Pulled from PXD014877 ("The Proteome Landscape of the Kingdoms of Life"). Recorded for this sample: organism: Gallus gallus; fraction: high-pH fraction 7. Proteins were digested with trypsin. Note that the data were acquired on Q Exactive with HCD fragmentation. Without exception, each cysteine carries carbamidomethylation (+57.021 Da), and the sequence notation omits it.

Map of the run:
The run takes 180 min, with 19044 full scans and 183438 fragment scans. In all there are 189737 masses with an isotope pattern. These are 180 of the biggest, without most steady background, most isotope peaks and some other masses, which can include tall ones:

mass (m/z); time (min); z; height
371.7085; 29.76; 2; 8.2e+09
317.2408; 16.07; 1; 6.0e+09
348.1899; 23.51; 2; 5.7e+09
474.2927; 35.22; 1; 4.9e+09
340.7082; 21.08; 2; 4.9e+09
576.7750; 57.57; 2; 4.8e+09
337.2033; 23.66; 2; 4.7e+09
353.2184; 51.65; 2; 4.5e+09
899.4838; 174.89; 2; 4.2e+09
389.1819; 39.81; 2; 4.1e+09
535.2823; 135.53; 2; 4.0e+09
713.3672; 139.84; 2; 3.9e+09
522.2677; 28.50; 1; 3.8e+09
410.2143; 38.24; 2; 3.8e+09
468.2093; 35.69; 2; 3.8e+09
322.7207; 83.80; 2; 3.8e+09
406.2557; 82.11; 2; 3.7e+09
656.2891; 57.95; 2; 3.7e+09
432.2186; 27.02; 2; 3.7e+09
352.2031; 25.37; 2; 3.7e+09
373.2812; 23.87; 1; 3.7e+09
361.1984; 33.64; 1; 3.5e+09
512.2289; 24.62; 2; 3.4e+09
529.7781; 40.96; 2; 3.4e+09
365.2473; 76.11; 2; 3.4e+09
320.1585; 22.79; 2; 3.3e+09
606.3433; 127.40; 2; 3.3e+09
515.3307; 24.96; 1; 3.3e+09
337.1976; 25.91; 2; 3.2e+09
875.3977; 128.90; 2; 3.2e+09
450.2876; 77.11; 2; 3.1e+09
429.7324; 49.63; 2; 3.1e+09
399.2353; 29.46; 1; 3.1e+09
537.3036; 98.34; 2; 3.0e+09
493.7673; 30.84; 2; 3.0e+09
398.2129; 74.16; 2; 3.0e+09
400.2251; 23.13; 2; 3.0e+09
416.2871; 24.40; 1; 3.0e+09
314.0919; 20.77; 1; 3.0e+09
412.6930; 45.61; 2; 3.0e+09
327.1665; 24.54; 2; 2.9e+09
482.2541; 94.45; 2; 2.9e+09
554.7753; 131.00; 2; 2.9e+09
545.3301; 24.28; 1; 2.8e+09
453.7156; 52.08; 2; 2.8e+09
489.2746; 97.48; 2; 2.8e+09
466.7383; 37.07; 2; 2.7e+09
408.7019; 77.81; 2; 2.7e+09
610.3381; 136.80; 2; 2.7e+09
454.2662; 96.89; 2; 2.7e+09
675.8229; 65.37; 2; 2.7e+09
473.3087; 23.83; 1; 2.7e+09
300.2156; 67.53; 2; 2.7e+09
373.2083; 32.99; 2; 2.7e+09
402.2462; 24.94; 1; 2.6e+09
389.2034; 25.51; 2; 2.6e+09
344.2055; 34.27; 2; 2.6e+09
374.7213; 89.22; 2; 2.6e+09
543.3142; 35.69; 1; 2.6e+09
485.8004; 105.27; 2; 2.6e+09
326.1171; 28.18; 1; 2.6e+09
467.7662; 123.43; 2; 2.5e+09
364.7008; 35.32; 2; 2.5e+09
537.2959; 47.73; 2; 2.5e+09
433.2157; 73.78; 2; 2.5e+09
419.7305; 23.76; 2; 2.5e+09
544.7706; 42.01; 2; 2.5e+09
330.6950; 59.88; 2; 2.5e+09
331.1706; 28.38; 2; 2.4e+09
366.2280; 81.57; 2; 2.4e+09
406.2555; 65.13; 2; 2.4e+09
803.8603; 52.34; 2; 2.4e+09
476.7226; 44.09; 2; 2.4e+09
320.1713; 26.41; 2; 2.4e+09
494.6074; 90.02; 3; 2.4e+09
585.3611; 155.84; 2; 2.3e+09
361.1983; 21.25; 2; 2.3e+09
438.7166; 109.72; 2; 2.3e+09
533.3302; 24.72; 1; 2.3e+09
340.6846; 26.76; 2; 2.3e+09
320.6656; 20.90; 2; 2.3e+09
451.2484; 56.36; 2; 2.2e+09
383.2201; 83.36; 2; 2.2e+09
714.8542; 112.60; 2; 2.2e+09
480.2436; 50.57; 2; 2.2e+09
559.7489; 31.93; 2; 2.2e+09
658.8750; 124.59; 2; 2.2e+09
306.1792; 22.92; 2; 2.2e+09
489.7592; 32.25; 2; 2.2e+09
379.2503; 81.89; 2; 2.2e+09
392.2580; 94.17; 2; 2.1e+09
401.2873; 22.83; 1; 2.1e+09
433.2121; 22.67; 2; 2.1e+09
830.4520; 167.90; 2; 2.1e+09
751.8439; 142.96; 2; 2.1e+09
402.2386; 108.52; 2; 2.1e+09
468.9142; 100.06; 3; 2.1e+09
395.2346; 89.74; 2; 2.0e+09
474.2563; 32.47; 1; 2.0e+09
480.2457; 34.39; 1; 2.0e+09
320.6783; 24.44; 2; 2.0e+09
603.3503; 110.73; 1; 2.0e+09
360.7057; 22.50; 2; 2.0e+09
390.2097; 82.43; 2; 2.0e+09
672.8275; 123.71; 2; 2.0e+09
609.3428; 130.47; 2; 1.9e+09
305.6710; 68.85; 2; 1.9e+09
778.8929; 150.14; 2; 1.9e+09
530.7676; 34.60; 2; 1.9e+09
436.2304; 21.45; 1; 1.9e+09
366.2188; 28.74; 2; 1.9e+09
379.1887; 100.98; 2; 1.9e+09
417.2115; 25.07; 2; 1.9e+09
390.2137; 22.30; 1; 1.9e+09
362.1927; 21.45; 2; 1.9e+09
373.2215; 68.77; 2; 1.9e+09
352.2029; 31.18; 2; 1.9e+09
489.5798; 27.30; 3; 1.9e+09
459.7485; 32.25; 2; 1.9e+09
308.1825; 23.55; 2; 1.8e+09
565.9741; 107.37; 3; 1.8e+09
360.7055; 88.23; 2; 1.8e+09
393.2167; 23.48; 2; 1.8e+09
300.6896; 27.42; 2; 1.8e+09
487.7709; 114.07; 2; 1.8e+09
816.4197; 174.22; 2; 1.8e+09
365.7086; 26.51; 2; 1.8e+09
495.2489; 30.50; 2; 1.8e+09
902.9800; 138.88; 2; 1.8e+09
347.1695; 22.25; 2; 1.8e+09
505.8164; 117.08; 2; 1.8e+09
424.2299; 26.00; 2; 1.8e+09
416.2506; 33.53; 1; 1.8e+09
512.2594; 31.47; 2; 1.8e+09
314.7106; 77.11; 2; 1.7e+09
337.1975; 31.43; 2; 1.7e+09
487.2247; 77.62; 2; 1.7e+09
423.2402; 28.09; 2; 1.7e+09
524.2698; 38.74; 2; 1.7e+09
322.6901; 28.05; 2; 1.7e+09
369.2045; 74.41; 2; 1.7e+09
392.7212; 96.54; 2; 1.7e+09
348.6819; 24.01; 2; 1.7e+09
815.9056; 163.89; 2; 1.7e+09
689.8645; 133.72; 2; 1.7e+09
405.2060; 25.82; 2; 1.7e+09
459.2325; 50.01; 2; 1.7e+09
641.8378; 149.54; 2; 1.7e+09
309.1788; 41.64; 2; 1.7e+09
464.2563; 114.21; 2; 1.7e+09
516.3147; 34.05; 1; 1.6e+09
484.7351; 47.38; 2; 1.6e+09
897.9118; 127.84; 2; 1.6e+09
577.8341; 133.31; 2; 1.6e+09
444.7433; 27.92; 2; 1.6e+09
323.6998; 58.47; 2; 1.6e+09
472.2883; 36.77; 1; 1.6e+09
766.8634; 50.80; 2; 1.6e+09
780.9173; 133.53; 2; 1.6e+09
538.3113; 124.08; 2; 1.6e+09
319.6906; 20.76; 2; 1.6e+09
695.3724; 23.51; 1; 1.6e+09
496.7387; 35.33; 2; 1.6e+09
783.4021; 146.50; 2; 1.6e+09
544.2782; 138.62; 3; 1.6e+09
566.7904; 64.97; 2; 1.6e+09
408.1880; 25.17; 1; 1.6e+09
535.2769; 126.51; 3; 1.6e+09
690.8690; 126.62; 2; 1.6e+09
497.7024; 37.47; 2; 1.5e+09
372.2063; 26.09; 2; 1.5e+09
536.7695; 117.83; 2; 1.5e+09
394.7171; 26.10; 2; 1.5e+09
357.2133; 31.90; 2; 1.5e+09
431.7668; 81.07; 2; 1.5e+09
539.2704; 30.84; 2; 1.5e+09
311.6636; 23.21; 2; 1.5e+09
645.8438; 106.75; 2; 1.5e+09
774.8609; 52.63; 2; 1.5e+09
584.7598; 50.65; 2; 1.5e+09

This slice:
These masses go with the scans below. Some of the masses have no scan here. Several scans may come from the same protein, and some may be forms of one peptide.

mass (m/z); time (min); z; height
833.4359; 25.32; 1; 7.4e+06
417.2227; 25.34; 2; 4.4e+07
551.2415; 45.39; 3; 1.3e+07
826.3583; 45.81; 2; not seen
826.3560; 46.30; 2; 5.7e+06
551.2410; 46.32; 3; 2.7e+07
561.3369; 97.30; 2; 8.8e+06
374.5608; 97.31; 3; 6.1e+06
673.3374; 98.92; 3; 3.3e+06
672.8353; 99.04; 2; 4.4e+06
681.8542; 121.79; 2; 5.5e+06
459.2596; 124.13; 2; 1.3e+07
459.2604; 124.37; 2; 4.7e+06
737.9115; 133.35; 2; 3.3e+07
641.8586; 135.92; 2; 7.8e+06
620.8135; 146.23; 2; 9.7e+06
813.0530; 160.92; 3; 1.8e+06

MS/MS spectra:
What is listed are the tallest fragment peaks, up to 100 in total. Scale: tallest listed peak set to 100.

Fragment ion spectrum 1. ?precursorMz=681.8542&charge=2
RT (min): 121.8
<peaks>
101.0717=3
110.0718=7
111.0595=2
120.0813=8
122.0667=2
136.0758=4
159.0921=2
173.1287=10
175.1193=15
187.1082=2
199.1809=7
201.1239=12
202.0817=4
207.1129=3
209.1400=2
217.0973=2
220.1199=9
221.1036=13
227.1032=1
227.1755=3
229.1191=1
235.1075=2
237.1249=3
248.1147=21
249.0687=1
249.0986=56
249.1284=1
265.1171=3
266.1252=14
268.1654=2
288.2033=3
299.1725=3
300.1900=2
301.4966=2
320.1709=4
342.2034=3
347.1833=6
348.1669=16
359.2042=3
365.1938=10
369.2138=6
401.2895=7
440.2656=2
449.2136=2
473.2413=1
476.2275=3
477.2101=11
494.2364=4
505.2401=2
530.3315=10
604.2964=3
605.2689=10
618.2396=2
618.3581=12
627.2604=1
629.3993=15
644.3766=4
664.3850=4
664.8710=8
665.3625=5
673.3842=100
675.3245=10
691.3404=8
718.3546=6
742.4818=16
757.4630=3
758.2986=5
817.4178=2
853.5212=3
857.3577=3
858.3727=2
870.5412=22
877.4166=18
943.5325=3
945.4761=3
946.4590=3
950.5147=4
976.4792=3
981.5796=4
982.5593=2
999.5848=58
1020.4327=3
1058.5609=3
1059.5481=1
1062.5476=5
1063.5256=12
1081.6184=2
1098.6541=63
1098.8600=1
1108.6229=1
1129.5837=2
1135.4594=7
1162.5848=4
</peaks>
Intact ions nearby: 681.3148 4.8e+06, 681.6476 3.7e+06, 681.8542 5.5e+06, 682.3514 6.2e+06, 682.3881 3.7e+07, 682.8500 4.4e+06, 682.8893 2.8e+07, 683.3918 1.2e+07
Putative peptide: SIVSVWSVESNR
Certainty: highly likely
Peaks accounted for: y1 175.12, y4 505.24, y5 604.30, y6 691.34, y7 877.42, y8 976.48, y9 1063.53, y10 1162.58, b2 201.12, b3 300.19, b4-H2O 369.21, a2 173.13, imm. W 159.09
Looks chimeric with: QHVEQLVELIR [z=2] - b2 266.13, y2 288.20, b3 365.19, y3 401.29, b4 494.24, y4 530.33, y5 629.40, y6 742.48, y7 870.54, y8 999.58, y9 1098.65

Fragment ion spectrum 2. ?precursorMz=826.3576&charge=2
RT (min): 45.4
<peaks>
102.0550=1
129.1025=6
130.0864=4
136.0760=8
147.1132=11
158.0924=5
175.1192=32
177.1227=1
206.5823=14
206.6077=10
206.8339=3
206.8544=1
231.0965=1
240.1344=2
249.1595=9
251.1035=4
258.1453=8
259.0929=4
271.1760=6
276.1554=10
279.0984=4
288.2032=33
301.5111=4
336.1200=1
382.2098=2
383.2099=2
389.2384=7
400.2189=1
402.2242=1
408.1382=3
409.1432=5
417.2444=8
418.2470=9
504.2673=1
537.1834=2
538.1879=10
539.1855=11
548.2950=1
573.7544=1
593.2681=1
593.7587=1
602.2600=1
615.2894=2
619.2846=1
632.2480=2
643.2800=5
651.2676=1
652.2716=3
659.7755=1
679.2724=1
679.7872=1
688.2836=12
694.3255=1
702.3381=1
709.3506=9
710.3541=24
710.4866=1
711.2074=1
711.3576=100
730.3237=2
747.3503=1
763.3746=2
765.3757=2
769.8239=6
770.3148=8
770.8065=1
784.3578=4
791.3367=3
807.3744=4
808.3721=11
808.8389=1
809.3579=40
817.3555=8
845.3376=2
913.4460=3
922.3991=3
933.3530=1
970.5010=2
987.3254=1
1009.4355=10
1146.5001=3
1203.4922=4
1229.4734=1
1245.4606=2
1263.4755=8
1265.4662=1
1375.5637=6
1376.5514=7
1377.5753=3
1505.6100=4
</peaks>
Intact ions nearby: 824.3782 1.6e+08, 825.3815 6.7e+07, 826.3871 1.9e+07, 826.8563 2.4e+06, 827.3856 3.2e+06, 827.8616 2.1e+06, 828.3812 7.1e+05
Putative peptide: LYGN[Deamidated]GHSDSSEDIEK
Certainty: almost certain
Peaks accounted for: y1 147.11, y2 276.16, y3 389.24, y4 504.27, y7 807.37, y8 922.40, y9 1009.44, y10 1146.50, y10^2 573.75, y11 1203.49, y11^2 602.26, y12^2 659.78, y13 1375.56, y13^2 688.28, y14^2 769.82, b6 643.28, b7 730.32, b8 845.34, b12 1263.48, b12^2 632.25, b13 1376.55, b14 1505.61, y1-H2O 129.10, y1-NH3 130.09, y2-H2O 258.15, y5-H2O 615.29, y6-H2O 702.34, y12-NH3^2 651.27, y13-H2O^2 679.27, b12-H2O 1245.46, b13-H2O^2 679.79, a2 249.16, precursor-H2O^2 817.36, int(YGN[Deamidated]) 336.12, imm. E 102.06, imm. Y 136.08

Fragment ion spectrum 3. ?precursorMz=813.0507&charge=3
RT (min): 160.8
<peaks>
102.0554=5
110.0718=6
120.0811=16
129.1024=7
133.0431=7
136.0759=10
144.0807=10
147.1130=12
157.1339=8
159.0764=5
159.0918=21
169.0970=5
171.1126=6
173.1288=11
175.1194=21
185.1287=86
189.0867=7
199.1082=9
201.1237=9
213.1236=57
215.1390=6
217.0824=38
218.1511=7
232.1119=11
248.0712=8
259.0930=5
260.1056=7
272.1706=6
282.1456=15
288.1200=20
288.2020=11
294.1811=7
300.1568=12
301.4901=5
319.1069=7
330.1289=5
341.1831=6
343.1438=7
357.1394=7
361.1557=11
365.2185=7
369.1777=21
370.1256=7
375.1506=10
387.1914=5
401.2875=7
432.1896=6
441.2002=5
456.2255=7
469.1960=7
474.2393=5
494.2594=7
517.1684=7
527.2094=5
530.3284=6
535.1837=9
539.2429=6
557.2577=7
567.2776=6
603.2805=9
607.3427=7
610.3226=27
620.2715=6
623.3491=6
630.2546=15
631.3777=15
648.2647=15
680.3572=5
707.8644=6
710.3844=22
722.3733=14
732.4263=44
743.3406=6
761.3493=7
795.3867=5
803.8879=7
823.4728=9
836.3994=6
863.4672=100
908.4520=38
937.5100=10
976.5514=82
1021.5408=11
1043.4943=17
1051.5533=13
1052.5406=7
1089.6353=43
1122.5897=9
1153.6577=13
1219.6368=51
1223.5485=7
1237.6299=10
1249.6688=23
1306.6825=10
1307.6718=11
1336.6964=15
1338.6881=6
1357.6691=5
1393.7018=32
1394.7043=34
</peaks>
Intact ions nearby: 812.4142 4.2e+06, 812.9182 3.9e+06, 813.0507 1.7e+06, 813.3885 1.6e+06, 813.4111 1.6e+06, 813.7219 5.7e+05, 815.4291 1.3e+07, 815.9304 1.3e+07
Putative peptide: CVTLEPDNAEAWNNLSTAYIR
Certainty: almost certain
Peaks accounted for: y1 175.12, y2 288.20, y5 623.35, y6 710.38, y7 823.47, y8 937.51, y9 1051.55, y10 1237.63, b2 260.11, b3 361.16, b4 474.24, b5 603.28, y10-H2O 1219.64, y10-H2O^2 610.32, b3-H2O 343.14, b4-H2O 456.23, a1 133.04, a2 232.11, imm. E 102.06, imm. Y 136.08, imm. W 159.09
Looks chimeric with: TDASCLIMTTEILR [z=2] - b2 217.08, b3 288.12, b4 375.15, y3 401.29, y4 530.33, b5 535.18, y5 631.38, b6 648.26, y6 732.43, b7 761.35, y7 863.47, y8 976.55, y9 1089.64, y10 1249.67, y11 1336.70

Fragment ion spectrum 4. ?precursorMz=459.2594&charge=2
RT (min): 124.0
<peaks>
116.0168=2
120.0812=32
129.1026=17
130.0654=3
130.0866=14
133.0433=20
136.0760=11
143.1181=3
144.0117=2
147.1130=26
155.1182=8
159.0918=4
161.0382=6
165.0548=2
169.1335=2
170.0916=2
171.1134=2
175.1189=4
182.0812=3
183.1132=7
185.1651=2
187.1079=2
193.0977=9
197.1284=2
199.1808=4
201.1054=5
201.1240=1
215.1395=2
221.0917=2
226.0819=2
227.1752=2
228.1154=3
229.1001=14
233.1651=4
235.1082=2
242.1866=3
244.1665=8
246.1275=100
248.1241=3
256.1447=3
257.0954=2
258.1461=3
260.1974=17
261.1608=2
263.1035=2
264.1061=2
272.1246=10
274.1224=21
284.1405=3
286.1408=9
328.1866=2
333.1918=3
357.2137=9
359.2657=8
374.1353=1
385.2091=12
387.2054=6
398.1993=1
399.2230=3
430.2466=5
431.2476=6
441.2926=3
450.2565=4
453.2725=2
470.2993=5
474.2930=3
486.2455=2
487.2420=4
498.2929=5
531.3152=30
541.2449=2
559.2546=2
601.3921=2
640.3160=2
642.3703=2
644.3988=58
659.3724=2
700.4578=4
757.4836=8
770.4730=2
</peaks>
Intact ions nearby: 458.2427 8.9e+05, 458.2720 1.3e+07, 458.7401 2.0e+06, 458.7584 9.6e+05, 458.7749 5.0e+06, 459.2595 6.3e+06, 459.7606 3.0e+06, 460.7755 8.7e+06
Putative peptide: CLLGDVLK
Certainty: almost certain
Peaks accounted for: y1 147.11, y2 260.20, y3 359.27, y4 474.29, y5 531.32, y6 644.40, y7 757.48, b2 274.12, b3 387.21, b5 559.25, y1-H2O 129.10, y1-NH3 130.09, y2-H2O 242.19, b5-H2O 541.24, b6-H2O 640.32, a1 133.04, a2 246.13, precursor-H2O^2 450.26, int(LG-CO) 143.12, int(LG) 171.11, int(LL-CO) 199.18, int(LL) 227.18, int(GDV) 272.12, int(LGD) 286.14, int(DVL) 328.19, int(LGDV) 385.21, int(LLGD) 399.22

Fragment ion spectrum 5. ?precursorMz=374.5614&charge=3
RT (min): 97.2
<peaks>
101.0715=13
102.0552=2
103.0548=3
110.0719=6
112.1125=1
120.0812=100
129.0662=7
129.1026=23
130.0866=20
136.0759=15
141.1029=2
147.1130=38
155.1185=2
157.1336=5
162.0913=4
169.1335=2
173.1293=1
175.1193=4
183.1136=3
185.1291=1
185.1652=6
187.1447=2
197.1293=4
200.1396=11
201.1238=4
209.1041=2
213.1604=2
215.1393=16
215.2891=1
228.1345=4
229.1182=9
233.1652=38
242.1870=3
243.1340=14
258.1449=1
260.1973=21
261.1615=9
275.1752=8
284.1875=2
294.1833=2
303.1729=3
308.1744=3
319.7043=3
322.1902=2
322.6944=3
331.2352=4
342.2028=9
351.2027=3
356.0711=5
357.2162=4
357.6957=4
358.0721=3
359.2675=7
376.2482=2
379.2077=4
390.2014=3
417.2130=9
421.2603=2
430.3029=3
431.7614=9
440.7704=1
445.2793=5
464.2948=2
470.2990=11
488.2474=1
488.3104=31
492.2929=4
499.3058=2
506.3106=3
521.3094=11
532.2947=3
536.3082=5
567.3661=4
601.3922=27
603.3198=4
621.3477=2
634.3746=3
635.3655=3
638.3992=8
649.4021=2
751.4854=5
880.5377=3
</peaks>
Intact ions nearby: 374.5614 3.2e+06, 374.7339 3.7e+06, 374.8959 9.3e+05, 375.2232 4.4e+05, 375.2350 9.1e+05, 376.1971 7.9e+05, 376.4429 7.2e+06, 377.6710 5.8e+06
Putative peptide: GAIEIAHVAIK
Certainty: almost certain
Peaks accounted for: y1 147.11, y2 260.20, y3 331.24, y4 430.30, y5 567.37, y5^2 284.19, y6 638.40, y6^2 319.70, y7 751.49, y7^2 376.25, y8 880.54, y8^2 440.77, y8^3 294.18, b2 129.07, y1-H2O 129.10, y1-NH3 130.09, y2-H2O 242.19, y8-H2O^2 431.76, y9-H2O^2 488.31, a2 101.07, int(AHV) 308.17, int(IAH) 322.19, int(AHVA) 379.21, int(IAHV) 421.26, imm. E 102.06, imm. H 110.07

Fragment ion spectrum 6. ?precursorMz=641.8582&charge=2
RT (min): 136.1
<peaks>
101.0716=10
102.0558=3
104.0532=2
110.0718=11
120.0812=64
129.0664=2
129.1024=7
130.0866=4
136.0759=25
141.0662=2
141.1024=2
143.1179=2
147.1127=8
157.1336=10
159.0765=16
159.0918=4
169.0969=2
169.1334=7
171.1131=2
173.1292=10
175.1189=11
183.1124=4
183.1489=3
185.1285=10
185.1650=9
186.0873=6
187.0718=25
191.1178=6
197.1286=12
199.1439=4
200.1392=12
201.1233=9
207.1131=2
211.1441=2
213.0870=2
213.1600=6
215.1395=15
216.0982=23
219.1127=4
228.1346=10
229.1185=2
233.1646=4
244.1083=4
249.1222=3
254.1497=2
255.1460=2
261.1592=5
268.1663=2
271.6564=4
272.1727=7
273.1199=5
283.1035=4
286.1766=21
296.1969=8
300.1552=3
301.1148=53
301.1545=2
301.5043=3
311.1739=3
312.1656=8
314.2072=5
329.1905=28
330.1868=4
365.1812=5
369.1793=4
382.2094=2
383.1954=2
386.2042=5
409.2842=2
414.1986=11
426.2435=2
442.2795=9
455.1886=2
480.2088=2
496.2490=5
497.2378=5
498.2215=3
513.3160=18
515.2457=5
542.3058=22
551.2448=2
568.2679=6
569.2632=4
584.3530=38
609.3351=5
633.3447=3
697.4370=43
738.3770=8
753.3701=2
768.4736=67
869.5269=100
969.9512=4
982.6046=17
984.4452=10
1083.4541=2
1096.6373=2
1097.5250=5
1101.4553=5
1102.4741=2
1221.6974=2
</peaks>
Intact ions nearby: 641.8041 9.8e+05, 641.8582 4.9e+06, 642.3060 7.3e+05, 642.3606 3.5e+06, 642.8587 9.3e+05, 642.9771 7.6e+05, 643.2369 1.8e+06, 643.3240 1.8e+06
Putative peptide: DANLTALAAIGPR
Certainty: almost certain
Peaks accounted for: y1 175.12, y2 272.17, y3 329.19, y4 442.28, y5 513.32, y6 584.35, y7 697.44, y8 768.47, y9 869.53, y10 982.60, y11 1096.64, b2 187.07, b3 301.11, b4 414.20, b5 515.25, y2-NH3 255.15, y3-NH3 312.17, b3-H2O 283.10, b5-H2O 497.24, b5-NH3 498.22, b6-H2O 568.27, b6-NH3 569.26, b8-NH3 753.37, a2 159.08, a3 273.12, a4 386.20, precursor-NH3^2 633.34, int(IG-CO) 143.12, int(AL-CO) 157.13, int(IG) 171.11, int(AL) 185.13, int(AN) 186.09, int(LT-H2O) 197.13, int(NL-CO) 200.14, int(LT) 215.14, int(NL) 228.13, int(IGP) 268.17, int(LTA) 286.18

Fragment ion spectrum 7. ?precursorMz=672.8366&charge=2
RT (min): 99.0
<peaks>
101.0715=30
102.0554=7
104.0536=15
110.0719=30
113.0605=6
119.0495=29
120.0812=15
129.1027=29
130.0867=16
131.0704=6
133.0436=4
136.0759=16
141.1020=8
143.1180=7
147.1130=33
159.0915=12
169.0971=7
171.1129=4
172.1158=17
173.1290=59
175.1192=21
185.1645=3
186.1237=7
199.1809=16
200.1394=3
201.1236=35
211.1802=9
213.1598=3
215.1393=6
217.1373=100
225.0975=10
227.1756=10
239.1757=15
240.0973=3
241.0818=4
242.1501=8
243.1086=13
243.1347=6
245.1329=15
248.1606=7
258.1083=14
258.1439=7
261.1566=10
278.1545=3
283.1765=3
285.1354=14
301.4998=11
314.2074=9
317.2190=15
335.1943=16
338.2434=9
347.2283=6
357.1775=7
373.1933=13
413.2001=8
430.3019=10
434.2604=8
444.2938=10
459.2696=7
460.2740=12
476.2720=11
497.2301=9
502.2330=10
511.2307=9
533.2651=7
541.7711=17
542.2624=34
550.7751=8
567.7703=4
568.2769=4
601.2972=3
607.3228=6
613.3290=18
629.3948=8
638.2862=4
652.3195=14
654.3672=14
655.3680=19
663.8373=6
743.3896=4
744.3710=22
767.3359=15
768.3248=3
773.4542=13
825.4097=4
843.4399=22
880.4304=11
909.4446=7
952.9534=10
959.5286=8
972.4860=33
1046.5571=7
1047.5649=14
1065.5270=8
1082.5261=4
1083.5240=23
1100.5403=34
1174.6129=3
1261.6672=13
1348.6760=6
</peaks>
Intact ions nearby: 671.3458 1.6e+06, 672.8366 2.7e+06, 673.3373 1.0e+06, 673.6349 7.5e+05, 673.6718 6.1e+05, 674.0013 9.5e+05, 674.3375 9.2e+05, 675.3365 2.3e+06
Putative peptide: MIQEVMHSLEK
Certainty: almost certain
Peaks accounted for: y1 147.11, y4 476.27, y5 613.33, y6 744.37, y7 843.44, y8 972.49, y9 1100.54, y9^2 550.78, y10^2 607.32, b2 245.13, b3 373.19, b4 502.23, b5 601.30, y1-H2O 129.10, y1-NH3 130.09, y2-H2O 258.14, y9-H2O 1082.53, y9-NH3 1083.52, y9-H2O^2 541.77, y9-NH3^2 542.26, a2 217.14, precursor-H2O^2 663.84, int(QEV) 357.18, imm. Q 101.07, imm. E 102.06, imm. M 104.05, imm. H 110.07

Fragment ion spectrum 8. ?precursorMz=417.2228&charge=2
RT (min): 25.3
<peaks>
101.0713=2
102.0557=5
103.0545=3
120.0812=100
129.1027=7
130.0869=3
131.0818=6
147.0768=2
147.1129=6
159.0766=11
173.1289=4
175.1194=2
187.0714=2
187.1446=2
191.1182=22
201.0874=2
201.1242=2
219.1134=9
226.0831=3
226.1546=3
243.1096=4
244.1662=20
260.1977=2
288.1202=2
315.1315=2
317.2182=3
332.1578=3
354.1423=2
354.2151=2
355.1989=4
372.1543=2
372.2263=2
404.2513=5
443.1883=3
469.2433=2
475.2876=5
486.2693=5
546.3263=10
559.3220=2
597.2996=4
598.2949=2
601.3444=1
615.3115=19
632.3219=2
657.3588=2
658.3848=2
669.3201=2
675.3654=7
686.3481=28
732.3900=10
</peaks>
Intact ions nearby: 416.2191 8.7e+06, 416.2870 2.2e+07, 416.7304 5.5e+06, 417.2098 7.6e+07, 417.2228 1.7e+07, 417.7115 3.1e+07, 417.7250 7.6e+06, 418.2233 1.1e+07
Putative peptide: TGEAASGLK
Certainty: almost certain
Peaks accounted for: y1 147.11, y2 260.20, y3 317.22, y4 404.25, y5 475.29, y6 546.33, y7 675.37, y8 732.39, b2 159.08, b3 288.12, y1-H2O 129.10, y1-NH3 130.09, y7-H2O 657.36, b8-H2O 669.32, a2 131.08, imm. E 102.06

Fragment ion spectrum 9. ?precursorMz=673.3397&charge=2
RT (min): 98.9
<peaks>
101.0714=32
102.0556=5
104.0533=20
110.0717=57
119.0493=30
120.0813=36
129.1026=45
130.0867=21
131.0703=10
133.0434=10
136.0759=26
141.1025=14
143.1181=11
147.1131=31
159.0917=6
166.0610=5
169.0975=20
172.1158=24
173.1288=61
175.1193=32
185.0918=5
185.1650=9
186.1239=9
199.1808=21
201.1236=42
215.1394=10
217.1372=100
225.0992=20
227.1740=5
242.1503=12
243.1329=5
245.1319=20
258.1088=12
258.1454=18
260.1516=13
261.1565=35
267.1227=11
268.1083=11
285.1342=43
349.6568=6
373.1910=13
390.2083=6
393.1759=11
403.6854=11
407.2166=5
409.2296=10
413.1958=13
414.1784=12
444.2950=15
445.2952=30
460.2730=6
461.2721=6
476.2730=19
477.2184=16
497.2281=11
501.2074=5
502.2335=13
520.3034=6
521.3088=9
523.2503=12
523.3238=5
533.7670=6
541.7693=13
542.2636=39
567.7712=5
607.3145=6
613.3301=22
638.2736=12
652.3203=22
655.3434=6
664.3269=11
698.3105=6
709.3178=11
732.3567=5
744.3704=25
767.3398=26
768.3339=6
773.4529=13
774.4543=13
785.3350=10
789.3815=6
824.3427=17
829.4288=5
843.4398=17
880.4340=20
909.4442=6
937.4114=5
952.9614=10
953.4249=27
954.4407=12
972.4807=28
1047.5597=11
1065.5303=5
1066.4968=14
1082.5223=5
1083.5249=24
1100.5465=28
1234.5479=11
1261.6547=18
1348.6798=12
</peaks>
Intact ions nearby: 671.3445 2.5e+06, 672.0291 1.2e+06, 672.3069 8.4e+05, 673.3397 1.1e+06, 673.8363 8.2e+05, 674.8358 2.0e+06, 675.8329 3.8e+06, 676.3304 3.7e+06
Putative peptide: MIQEVMHSLEK with an M+1 precursor
Certainty: almost certain
Peaks accounted for: y1 147.11, y4 476.27, y5 613.33, y6 744.37, y7 843.44, y8 972.48, y9 1100.55, y10^2 607.31, b2 245.13, b3 373.19, b4 502.23, y1-H2O 129.10, y1-NH3 130.09, y2-H2O 258.15, y9-H2O 1082.52, y9-H2O^2 541.77, y9-NH3^2 542.26, a2 217.14, precursor-NH3^2 664.33, imm. Q 101.07, imm. E 102.06, imm. M 104.05, imm. H 110.07, y9-H2O+i 1083.52

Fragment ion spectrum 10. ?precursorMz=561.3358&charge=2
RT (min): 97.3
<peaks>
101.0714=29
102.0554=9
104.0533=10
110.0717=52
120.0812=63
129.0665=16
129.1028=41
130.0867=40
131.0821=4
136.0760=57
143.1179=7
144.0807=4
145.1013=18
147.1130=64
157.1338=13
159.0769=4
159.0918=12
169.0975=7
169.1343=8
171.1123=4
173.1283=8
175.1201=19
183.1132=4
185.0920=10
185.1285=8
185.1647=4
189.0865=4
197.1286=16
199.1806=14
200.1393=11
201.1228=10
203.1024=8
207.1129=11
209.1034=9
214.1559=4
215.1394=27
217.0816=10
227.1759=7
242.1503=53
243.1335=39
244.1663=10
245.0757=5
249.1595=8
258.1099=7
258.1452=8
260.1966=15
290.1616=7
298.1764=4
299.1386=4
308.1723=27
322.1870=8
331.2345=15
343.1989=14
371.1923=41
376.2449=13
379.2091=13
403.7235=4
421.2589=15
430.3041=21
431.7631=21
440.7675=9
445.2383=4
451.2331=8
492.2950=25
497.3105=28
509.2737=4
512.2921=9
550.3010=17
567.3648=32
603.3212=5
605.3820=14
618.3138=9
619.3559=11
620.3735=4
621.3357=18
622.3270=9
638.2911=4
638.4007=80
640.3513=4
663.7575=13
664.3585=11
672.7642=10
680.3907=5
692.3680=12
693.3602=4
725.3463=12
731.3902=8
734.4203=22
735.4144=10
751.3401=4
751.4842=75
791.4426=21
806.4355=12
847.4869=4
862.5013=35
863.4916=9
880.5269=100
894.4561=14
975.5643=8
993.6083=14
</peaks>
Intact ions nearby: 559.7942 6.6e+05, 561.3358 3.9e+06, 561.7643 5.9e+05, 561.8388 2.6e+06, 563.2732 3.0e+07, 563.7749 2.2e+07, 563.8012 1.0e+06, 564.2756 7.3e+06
Same neutral mass as scan 5, at another charge and at about the same time. Recurring here: that scan's y3, y4, y5, y6, y7, y7^2, y8 and y8^2.
Putative peptide: GAIEIAHVAIK
Certainty: almost certain
Peaks accounted for: y1 147.11, y2 260.20, y3 331.23, y4 430.30, y5 567.36, y6 638.40, y7 751.48, y7^2 376.24, y8 880.53, y8^2 440.77, y9 993.61, y9^2 497.31, b2 129.07, b3 242.15, b4 371.19, b7 692.37, b8 791.44, b10 975.56, y1-H2O 129.10, y1-NH3 130.09, y8-NH3 863.49, y8-H2O^2 431.76, a2 101.07, a3 214.16, a4 343.20, int(VA-CO) 143.12, int(AI-CO) 157.13, int(VA) 171.11, int(AI) 185.13, int(AH) 209.10, int(IE-CO) 215.14, int(IE) 243.13, int(AHV) 308.17, int(IAH) 322.19, int(AHVA) 379.21, int(IAHV) 421.26, int(EIAH) 451.23, imm. E 102.06, imm. H 110.07

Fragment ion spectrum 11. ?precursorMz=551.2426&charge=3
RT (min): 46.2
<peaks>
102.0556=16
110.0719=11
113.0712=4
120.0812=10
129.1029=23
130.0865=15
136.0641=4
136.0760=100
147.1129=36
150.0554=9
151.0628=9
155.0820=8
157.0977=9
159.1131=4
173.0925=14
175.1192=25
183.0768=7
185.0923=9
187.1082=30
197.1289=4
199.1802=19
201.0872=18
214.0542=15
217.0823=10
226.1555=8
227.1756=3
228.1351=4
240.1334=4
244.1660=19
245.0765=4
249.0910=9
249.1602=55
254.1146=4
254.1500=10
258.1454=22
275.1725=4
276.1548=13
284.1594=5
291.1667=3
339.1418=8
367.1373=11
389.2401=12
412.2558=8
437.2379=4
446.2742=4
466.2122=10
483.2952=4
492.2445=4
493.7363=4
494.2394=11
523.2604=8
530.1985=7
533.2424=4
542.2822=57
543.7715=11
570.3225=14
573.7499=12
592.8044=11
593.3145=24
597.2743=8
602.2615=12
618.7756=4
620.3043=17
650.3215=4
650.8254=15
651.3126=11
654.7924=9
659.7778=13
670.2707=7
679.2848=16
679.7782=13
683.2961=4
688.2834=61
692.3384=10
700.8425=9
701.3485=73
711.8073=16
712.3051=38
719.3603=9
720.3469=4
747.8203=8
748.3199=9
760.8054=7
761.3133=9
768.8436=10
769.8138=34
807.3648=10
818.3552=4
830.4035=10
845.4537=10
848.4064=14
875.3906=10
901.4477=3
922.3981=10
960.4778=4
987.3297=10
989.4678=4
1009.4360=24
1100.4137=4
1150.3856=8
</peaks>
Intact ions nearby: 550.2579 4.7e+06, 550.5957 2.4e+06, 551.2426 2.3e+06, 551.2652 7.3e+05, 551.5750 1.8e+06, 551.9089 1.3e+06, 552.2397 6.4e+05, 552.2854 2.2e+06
The same neutral mass as scan 2, in a different charge state. Shared peaks include that scan's y7, y8, y9, y10^2, y11^2, y12^2, y13^2 and y14^2.
Putative peptide: LYGN[Deamidated]GHSDSSEDIEK
Certainty: almost certain
Peaks accounted for: y1 147.11, y2 276.15, y3 389.24, y6 720.35, y7 807.36, y8 922.40, y9 1009.44, y10^2 573.75, y11^2 602.26, y12^2 659.78, y13^2 688.28, y14^2 769.81, y1-H2O 129.10, y1-NH3 130.09, y2-H2O 258.15, y13-H2O^2 679.28, y14-H2O^2 760.81, y14-NH3^2 761.31, b7-H2O 712.31, b13-H2O^2 679.78, a2 249.16, int(GN[Deamidated]GH) 367.14, imm. E 102.06, imm. H 110.07, imm. Y 136.08

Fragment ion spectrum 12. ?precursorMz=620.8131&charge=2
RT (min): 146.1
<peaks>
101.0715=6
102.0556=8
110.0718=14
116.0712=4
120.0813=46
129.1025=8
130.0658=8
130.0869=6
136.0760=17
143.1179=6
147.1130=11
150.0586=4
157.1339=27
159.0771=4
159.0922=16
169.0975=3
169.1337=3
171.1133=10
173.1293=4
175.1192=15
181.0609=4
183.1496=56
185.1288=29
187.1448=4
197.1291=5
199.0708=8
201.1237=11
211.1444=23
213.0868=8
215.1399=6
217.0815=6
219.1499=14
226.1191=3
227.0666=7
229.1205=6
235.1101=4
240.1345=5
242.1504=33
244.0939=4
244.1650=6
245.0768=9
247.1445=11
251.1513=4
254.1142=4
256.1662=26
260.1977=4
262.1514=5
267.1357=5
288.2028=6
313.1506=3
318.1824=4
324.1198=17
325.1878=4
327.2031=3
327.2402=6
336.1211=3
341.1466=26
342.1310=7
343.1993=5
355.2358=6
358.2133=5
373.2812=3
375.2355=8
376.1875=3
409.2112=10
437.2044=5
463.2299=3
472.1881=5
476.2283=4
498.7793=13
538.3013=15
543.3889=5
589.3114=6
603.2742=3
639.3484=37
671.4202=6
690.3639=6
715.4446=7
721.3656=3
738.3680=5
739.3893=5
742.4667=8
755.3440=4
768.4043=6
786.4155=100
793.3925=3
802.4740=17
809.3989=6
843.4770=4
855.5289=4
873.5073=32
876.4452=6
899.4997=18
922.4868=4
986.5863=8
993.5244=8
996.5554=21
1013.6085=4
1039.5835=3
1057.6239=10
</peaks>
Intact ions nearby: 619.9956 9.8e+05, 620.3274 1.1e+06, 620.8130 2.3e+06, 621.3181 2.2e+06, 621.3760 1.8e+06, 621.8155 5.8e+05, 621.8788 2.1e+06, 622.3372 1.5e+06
Putative peptide: EDPIFTYLSR
Certainty: almost certain
Peaks accounted for: y1 175.12, y2 262.15, y3 375.24, y4 538.30, y5 639.35, y6 786.42, y7 899.50, y8 996.56, y8^2 498.78, b2 245.08, b3 342.13, y3-NH3 358.21, y6-H2O 768.40, b2-H2O 227.07, b3-H2O 324.12, b4-H2O 437.20, a1 102.06, a2 217.08, imm. F 120.08, imm. Y 136.08

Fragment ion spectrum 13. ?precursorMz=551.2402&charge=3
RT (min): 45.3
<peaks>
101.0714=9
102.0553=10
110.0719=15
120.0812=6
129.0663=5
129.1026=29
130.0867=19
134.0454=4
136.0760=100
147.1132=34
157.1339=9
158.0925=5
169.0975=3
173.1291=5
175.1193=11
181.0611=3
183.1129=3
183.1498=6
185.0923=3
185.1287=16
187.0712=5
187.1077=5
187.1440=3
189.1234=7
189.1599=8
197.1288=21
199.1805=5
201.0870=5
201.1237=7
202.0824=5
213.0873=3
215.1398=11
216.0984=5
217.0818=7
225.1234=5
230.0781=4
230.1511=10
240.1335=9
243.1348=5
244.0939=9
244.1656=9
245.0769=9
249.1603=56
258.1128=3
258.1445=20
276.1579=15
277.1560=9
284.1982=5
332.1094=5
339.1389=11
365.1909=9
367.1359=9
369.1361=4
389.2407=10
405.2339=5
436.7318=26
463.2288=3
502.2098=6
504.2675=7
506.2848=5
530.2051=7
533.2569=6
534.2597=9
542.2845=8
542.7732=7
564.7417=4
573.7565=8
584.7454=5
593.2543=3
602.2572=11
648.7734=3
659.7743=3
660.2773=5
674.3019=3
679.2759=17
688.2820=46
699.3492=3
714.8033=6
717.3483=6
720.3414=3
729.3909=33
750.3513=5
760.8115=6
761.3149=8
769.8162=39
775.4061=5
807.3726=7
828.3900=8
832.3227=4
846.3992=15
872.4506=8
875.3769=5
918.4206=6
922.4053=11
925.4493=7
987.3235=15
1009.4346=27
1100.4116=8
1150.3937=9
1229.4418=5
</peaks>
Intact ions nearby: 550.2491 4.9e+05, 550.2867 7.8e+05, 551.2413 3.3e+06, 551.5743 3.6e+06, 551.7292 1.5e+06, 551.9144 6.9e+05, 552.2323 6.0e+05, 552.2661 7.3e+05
Same neutral mass as scan 2, at another charge and at about the same time. The peaks in common include that scan's y7, y8, y9, y10^2, y11^2, y12^2, y13^2 and y14^2.
Putative peptide: LYGN[Deamidated]GHSDSSEDIEK
Certainty: almost certain
Peaks accounted for: y1 147.11, y2 276.16, y3 389.24, y4 504.27, y6 720.34, y7 807.37, y8 922.41, y9 1009.43, y10^2 573.76, y11^2 602.26, y12^2 659.77, y13^2 688.28, y14^2 769.82, b2 277.16, y1-H2O 129.10, y1-NH3 130.09, y2-H2O 258.14, y10-H2O^2 564.74, y11-H2O^2 593.25, y13-H2O^2 679.28, y14-H2O^2 760.81, y14-NH3^2 761.31, a2 249.16, int(IE-CO) 215.14, int(SE) 217.08, int(IE-H2O) 225.12, int(GN[Deamidated]G) 230.08, int(IE) 243.13, int(ED) 245.08, int(SED) 332.11, int(GN[Deamidated]GH) 367.14, imm. E 102.06, imm. H 110.07, imm. Y 136.08

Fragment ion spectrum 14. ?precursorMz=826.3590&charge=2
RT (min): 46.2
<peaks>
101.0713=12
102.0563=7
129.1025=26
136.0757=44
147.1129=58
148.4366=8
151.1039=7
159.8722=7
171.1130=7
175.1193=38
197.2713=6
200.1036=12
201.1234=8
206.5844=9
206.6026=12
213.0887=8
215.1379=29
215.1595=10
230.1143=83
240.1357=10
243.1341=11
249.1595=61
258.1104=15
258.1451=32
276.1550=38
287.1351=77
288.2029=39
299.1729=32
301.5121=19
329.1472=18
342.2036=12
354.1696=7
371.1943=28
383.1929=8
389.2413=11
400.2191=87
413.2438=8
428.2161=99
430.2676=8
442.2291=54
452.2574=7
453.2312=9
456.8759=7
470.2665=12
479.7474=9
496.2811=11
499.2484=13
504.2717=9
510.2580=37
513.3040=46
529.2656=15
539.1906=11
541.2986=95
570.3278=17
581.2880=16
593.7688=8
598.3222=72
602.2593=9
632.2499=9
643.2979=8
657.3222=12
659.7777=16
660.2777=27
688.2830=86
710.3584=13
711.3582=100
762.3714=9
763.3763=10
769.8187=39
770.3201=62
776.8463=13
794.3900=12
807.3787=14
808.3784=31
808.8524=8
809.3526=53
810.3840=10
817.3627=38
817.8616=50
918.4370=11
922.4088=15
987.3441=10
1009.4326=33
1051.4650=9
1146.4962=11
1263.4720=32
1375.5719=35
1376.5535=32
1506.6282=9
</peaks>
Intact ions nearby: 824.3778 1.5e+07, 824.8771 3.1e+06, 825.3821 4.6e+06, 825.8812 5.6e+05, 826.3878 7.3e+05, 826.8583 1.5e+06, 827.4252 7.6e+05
The same neutral mass as scan 11, at another charge and at about the same time. The peaks in common include scan 11's y3, y7, y8, y9, y11^2, y12^2, y13^2 and y14^2.
Putative peptide: LYGN[Deamidated]GHSDSSEDIEK
Certainty: almost certain
Peaks accounted for: y1 147.11, y2 276.16, y3 389.24, y4 504.27, y7 807.38, y8 922.41, y9 1009.43, y10 1146.50, y11^2 602.26, y12^2 659.78, y13 1375.57, y13^2 688.28, y14^2 769.82, b12 1263.47, b12^2 632.25, b13 1376.55, y1-H2O 129.10, y2-H2O 258.15, a2 249.16, precursor-H2O^2 817.36, imm. E 102.06, imm. Y 136.08, y12^2+i 660.28, y14^2+i 770.32, precursor-H2O^2+i 817.86

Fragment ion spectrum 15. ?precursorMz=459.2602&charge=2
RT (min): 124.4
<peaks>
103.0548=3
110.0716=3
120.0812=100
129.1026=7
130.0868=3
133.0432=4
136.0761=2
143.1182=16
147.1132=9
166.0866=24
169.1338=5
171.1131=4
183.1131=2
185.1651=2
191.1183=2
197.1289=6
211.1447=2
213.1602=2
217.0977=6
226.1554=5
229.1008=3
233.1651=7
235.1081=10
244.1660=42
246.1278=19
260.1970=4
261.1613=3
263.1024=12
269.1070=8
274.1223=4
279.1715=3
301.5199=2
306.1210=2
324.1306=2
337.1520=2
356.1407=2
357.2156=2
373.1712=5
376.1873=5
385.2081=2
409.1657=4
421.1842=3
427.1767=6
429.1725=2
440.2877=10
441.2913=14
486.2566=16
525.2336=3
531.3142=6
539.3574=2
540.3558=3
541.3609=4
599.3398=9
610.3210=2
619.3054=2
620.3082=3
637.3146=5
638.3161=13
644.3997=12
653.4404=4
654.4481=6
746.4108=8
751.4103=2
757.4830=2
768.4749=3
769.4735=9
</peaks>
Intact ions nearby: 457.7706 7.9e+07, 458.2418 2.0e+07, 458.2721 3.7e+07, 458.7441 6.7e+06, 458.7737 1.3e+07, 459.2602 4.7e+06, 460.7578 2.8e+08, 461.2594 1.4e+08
The same precursor as scan 4 and at about the same time. Shared peaks include scan 4's b2, y1, y2, y5, y6 and y7.
Putative peptide: CLLGDVLK
Certainty: more likely than not
Peaks accounted for: y1 147.11, y2 260.20, y5 531.31, y6 644.40, y7 757.48, b2 274.12, y1-H2O 129.10, y1-NH3 130.09, a1 133.04, a2 246.13

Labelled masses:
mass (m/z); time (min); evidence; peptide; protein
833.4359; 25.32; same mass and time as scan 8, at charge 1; TGEAASGLK; TTC27
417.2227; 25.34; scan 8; TGEAASGLK; TTC27
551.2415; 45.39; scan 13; LYGN[Deamidated]GHSDSSEDIEK; TTC27
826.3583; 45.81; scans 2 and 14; LYGN[Deamidated]GHSDSSEDIEK; TTC27
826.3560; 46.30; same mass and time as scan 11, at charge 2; LYGN[Deamidated]GHSDSSEDIEK; TTC27
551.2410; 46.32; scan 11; LYGN[Deamidated]GHSDSSEDIEK; TTC27
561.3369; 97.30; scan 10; GAIEIAHVAIK; TTC27
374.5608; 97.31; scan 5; GAIEIAHVAIK; TTC27
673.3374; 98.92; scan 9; MIQEVMHSLEK with an M+1 precursor; EXOC2
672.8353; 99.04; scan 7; MIQEVMHSLEK; EXOC2
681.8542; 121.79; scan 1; SIVSVWSVESNR; TTC17
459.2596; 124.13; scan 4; CLLGDVLK; TTC27
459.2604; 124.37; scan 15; CLLGDVLK (uncertain); TTC27, if the peptide is right
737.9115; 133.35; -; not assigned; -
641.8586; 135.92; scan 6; DANLTALAAIGPR; TAF4 (or a close relative)
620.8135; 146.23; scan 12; EDPIFTYLSR; TTC17
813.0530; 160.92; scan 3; CVTLEPDNAEAWNNLSTAYIR; TTC27

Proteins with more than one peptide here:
- Scans 1 and 12: 2 peptides of Tetratricopeptide repeat protein 17 (TTC17, A0A8V0ZHB1). These scans cover residues 245-254 and 532-543 of its 1252 residues.
- Scans 2, 3, 4, 5, 8, 10, 11, 13 and 14: 5 peptides of Tetratricopeptide repeat protein 27 (TTC27, Q5F3K0). These scans cover residues 504-511, 588-608, 684-692, 719-733 and 764-774 of its 844 residues. Scan 15 may belong here too.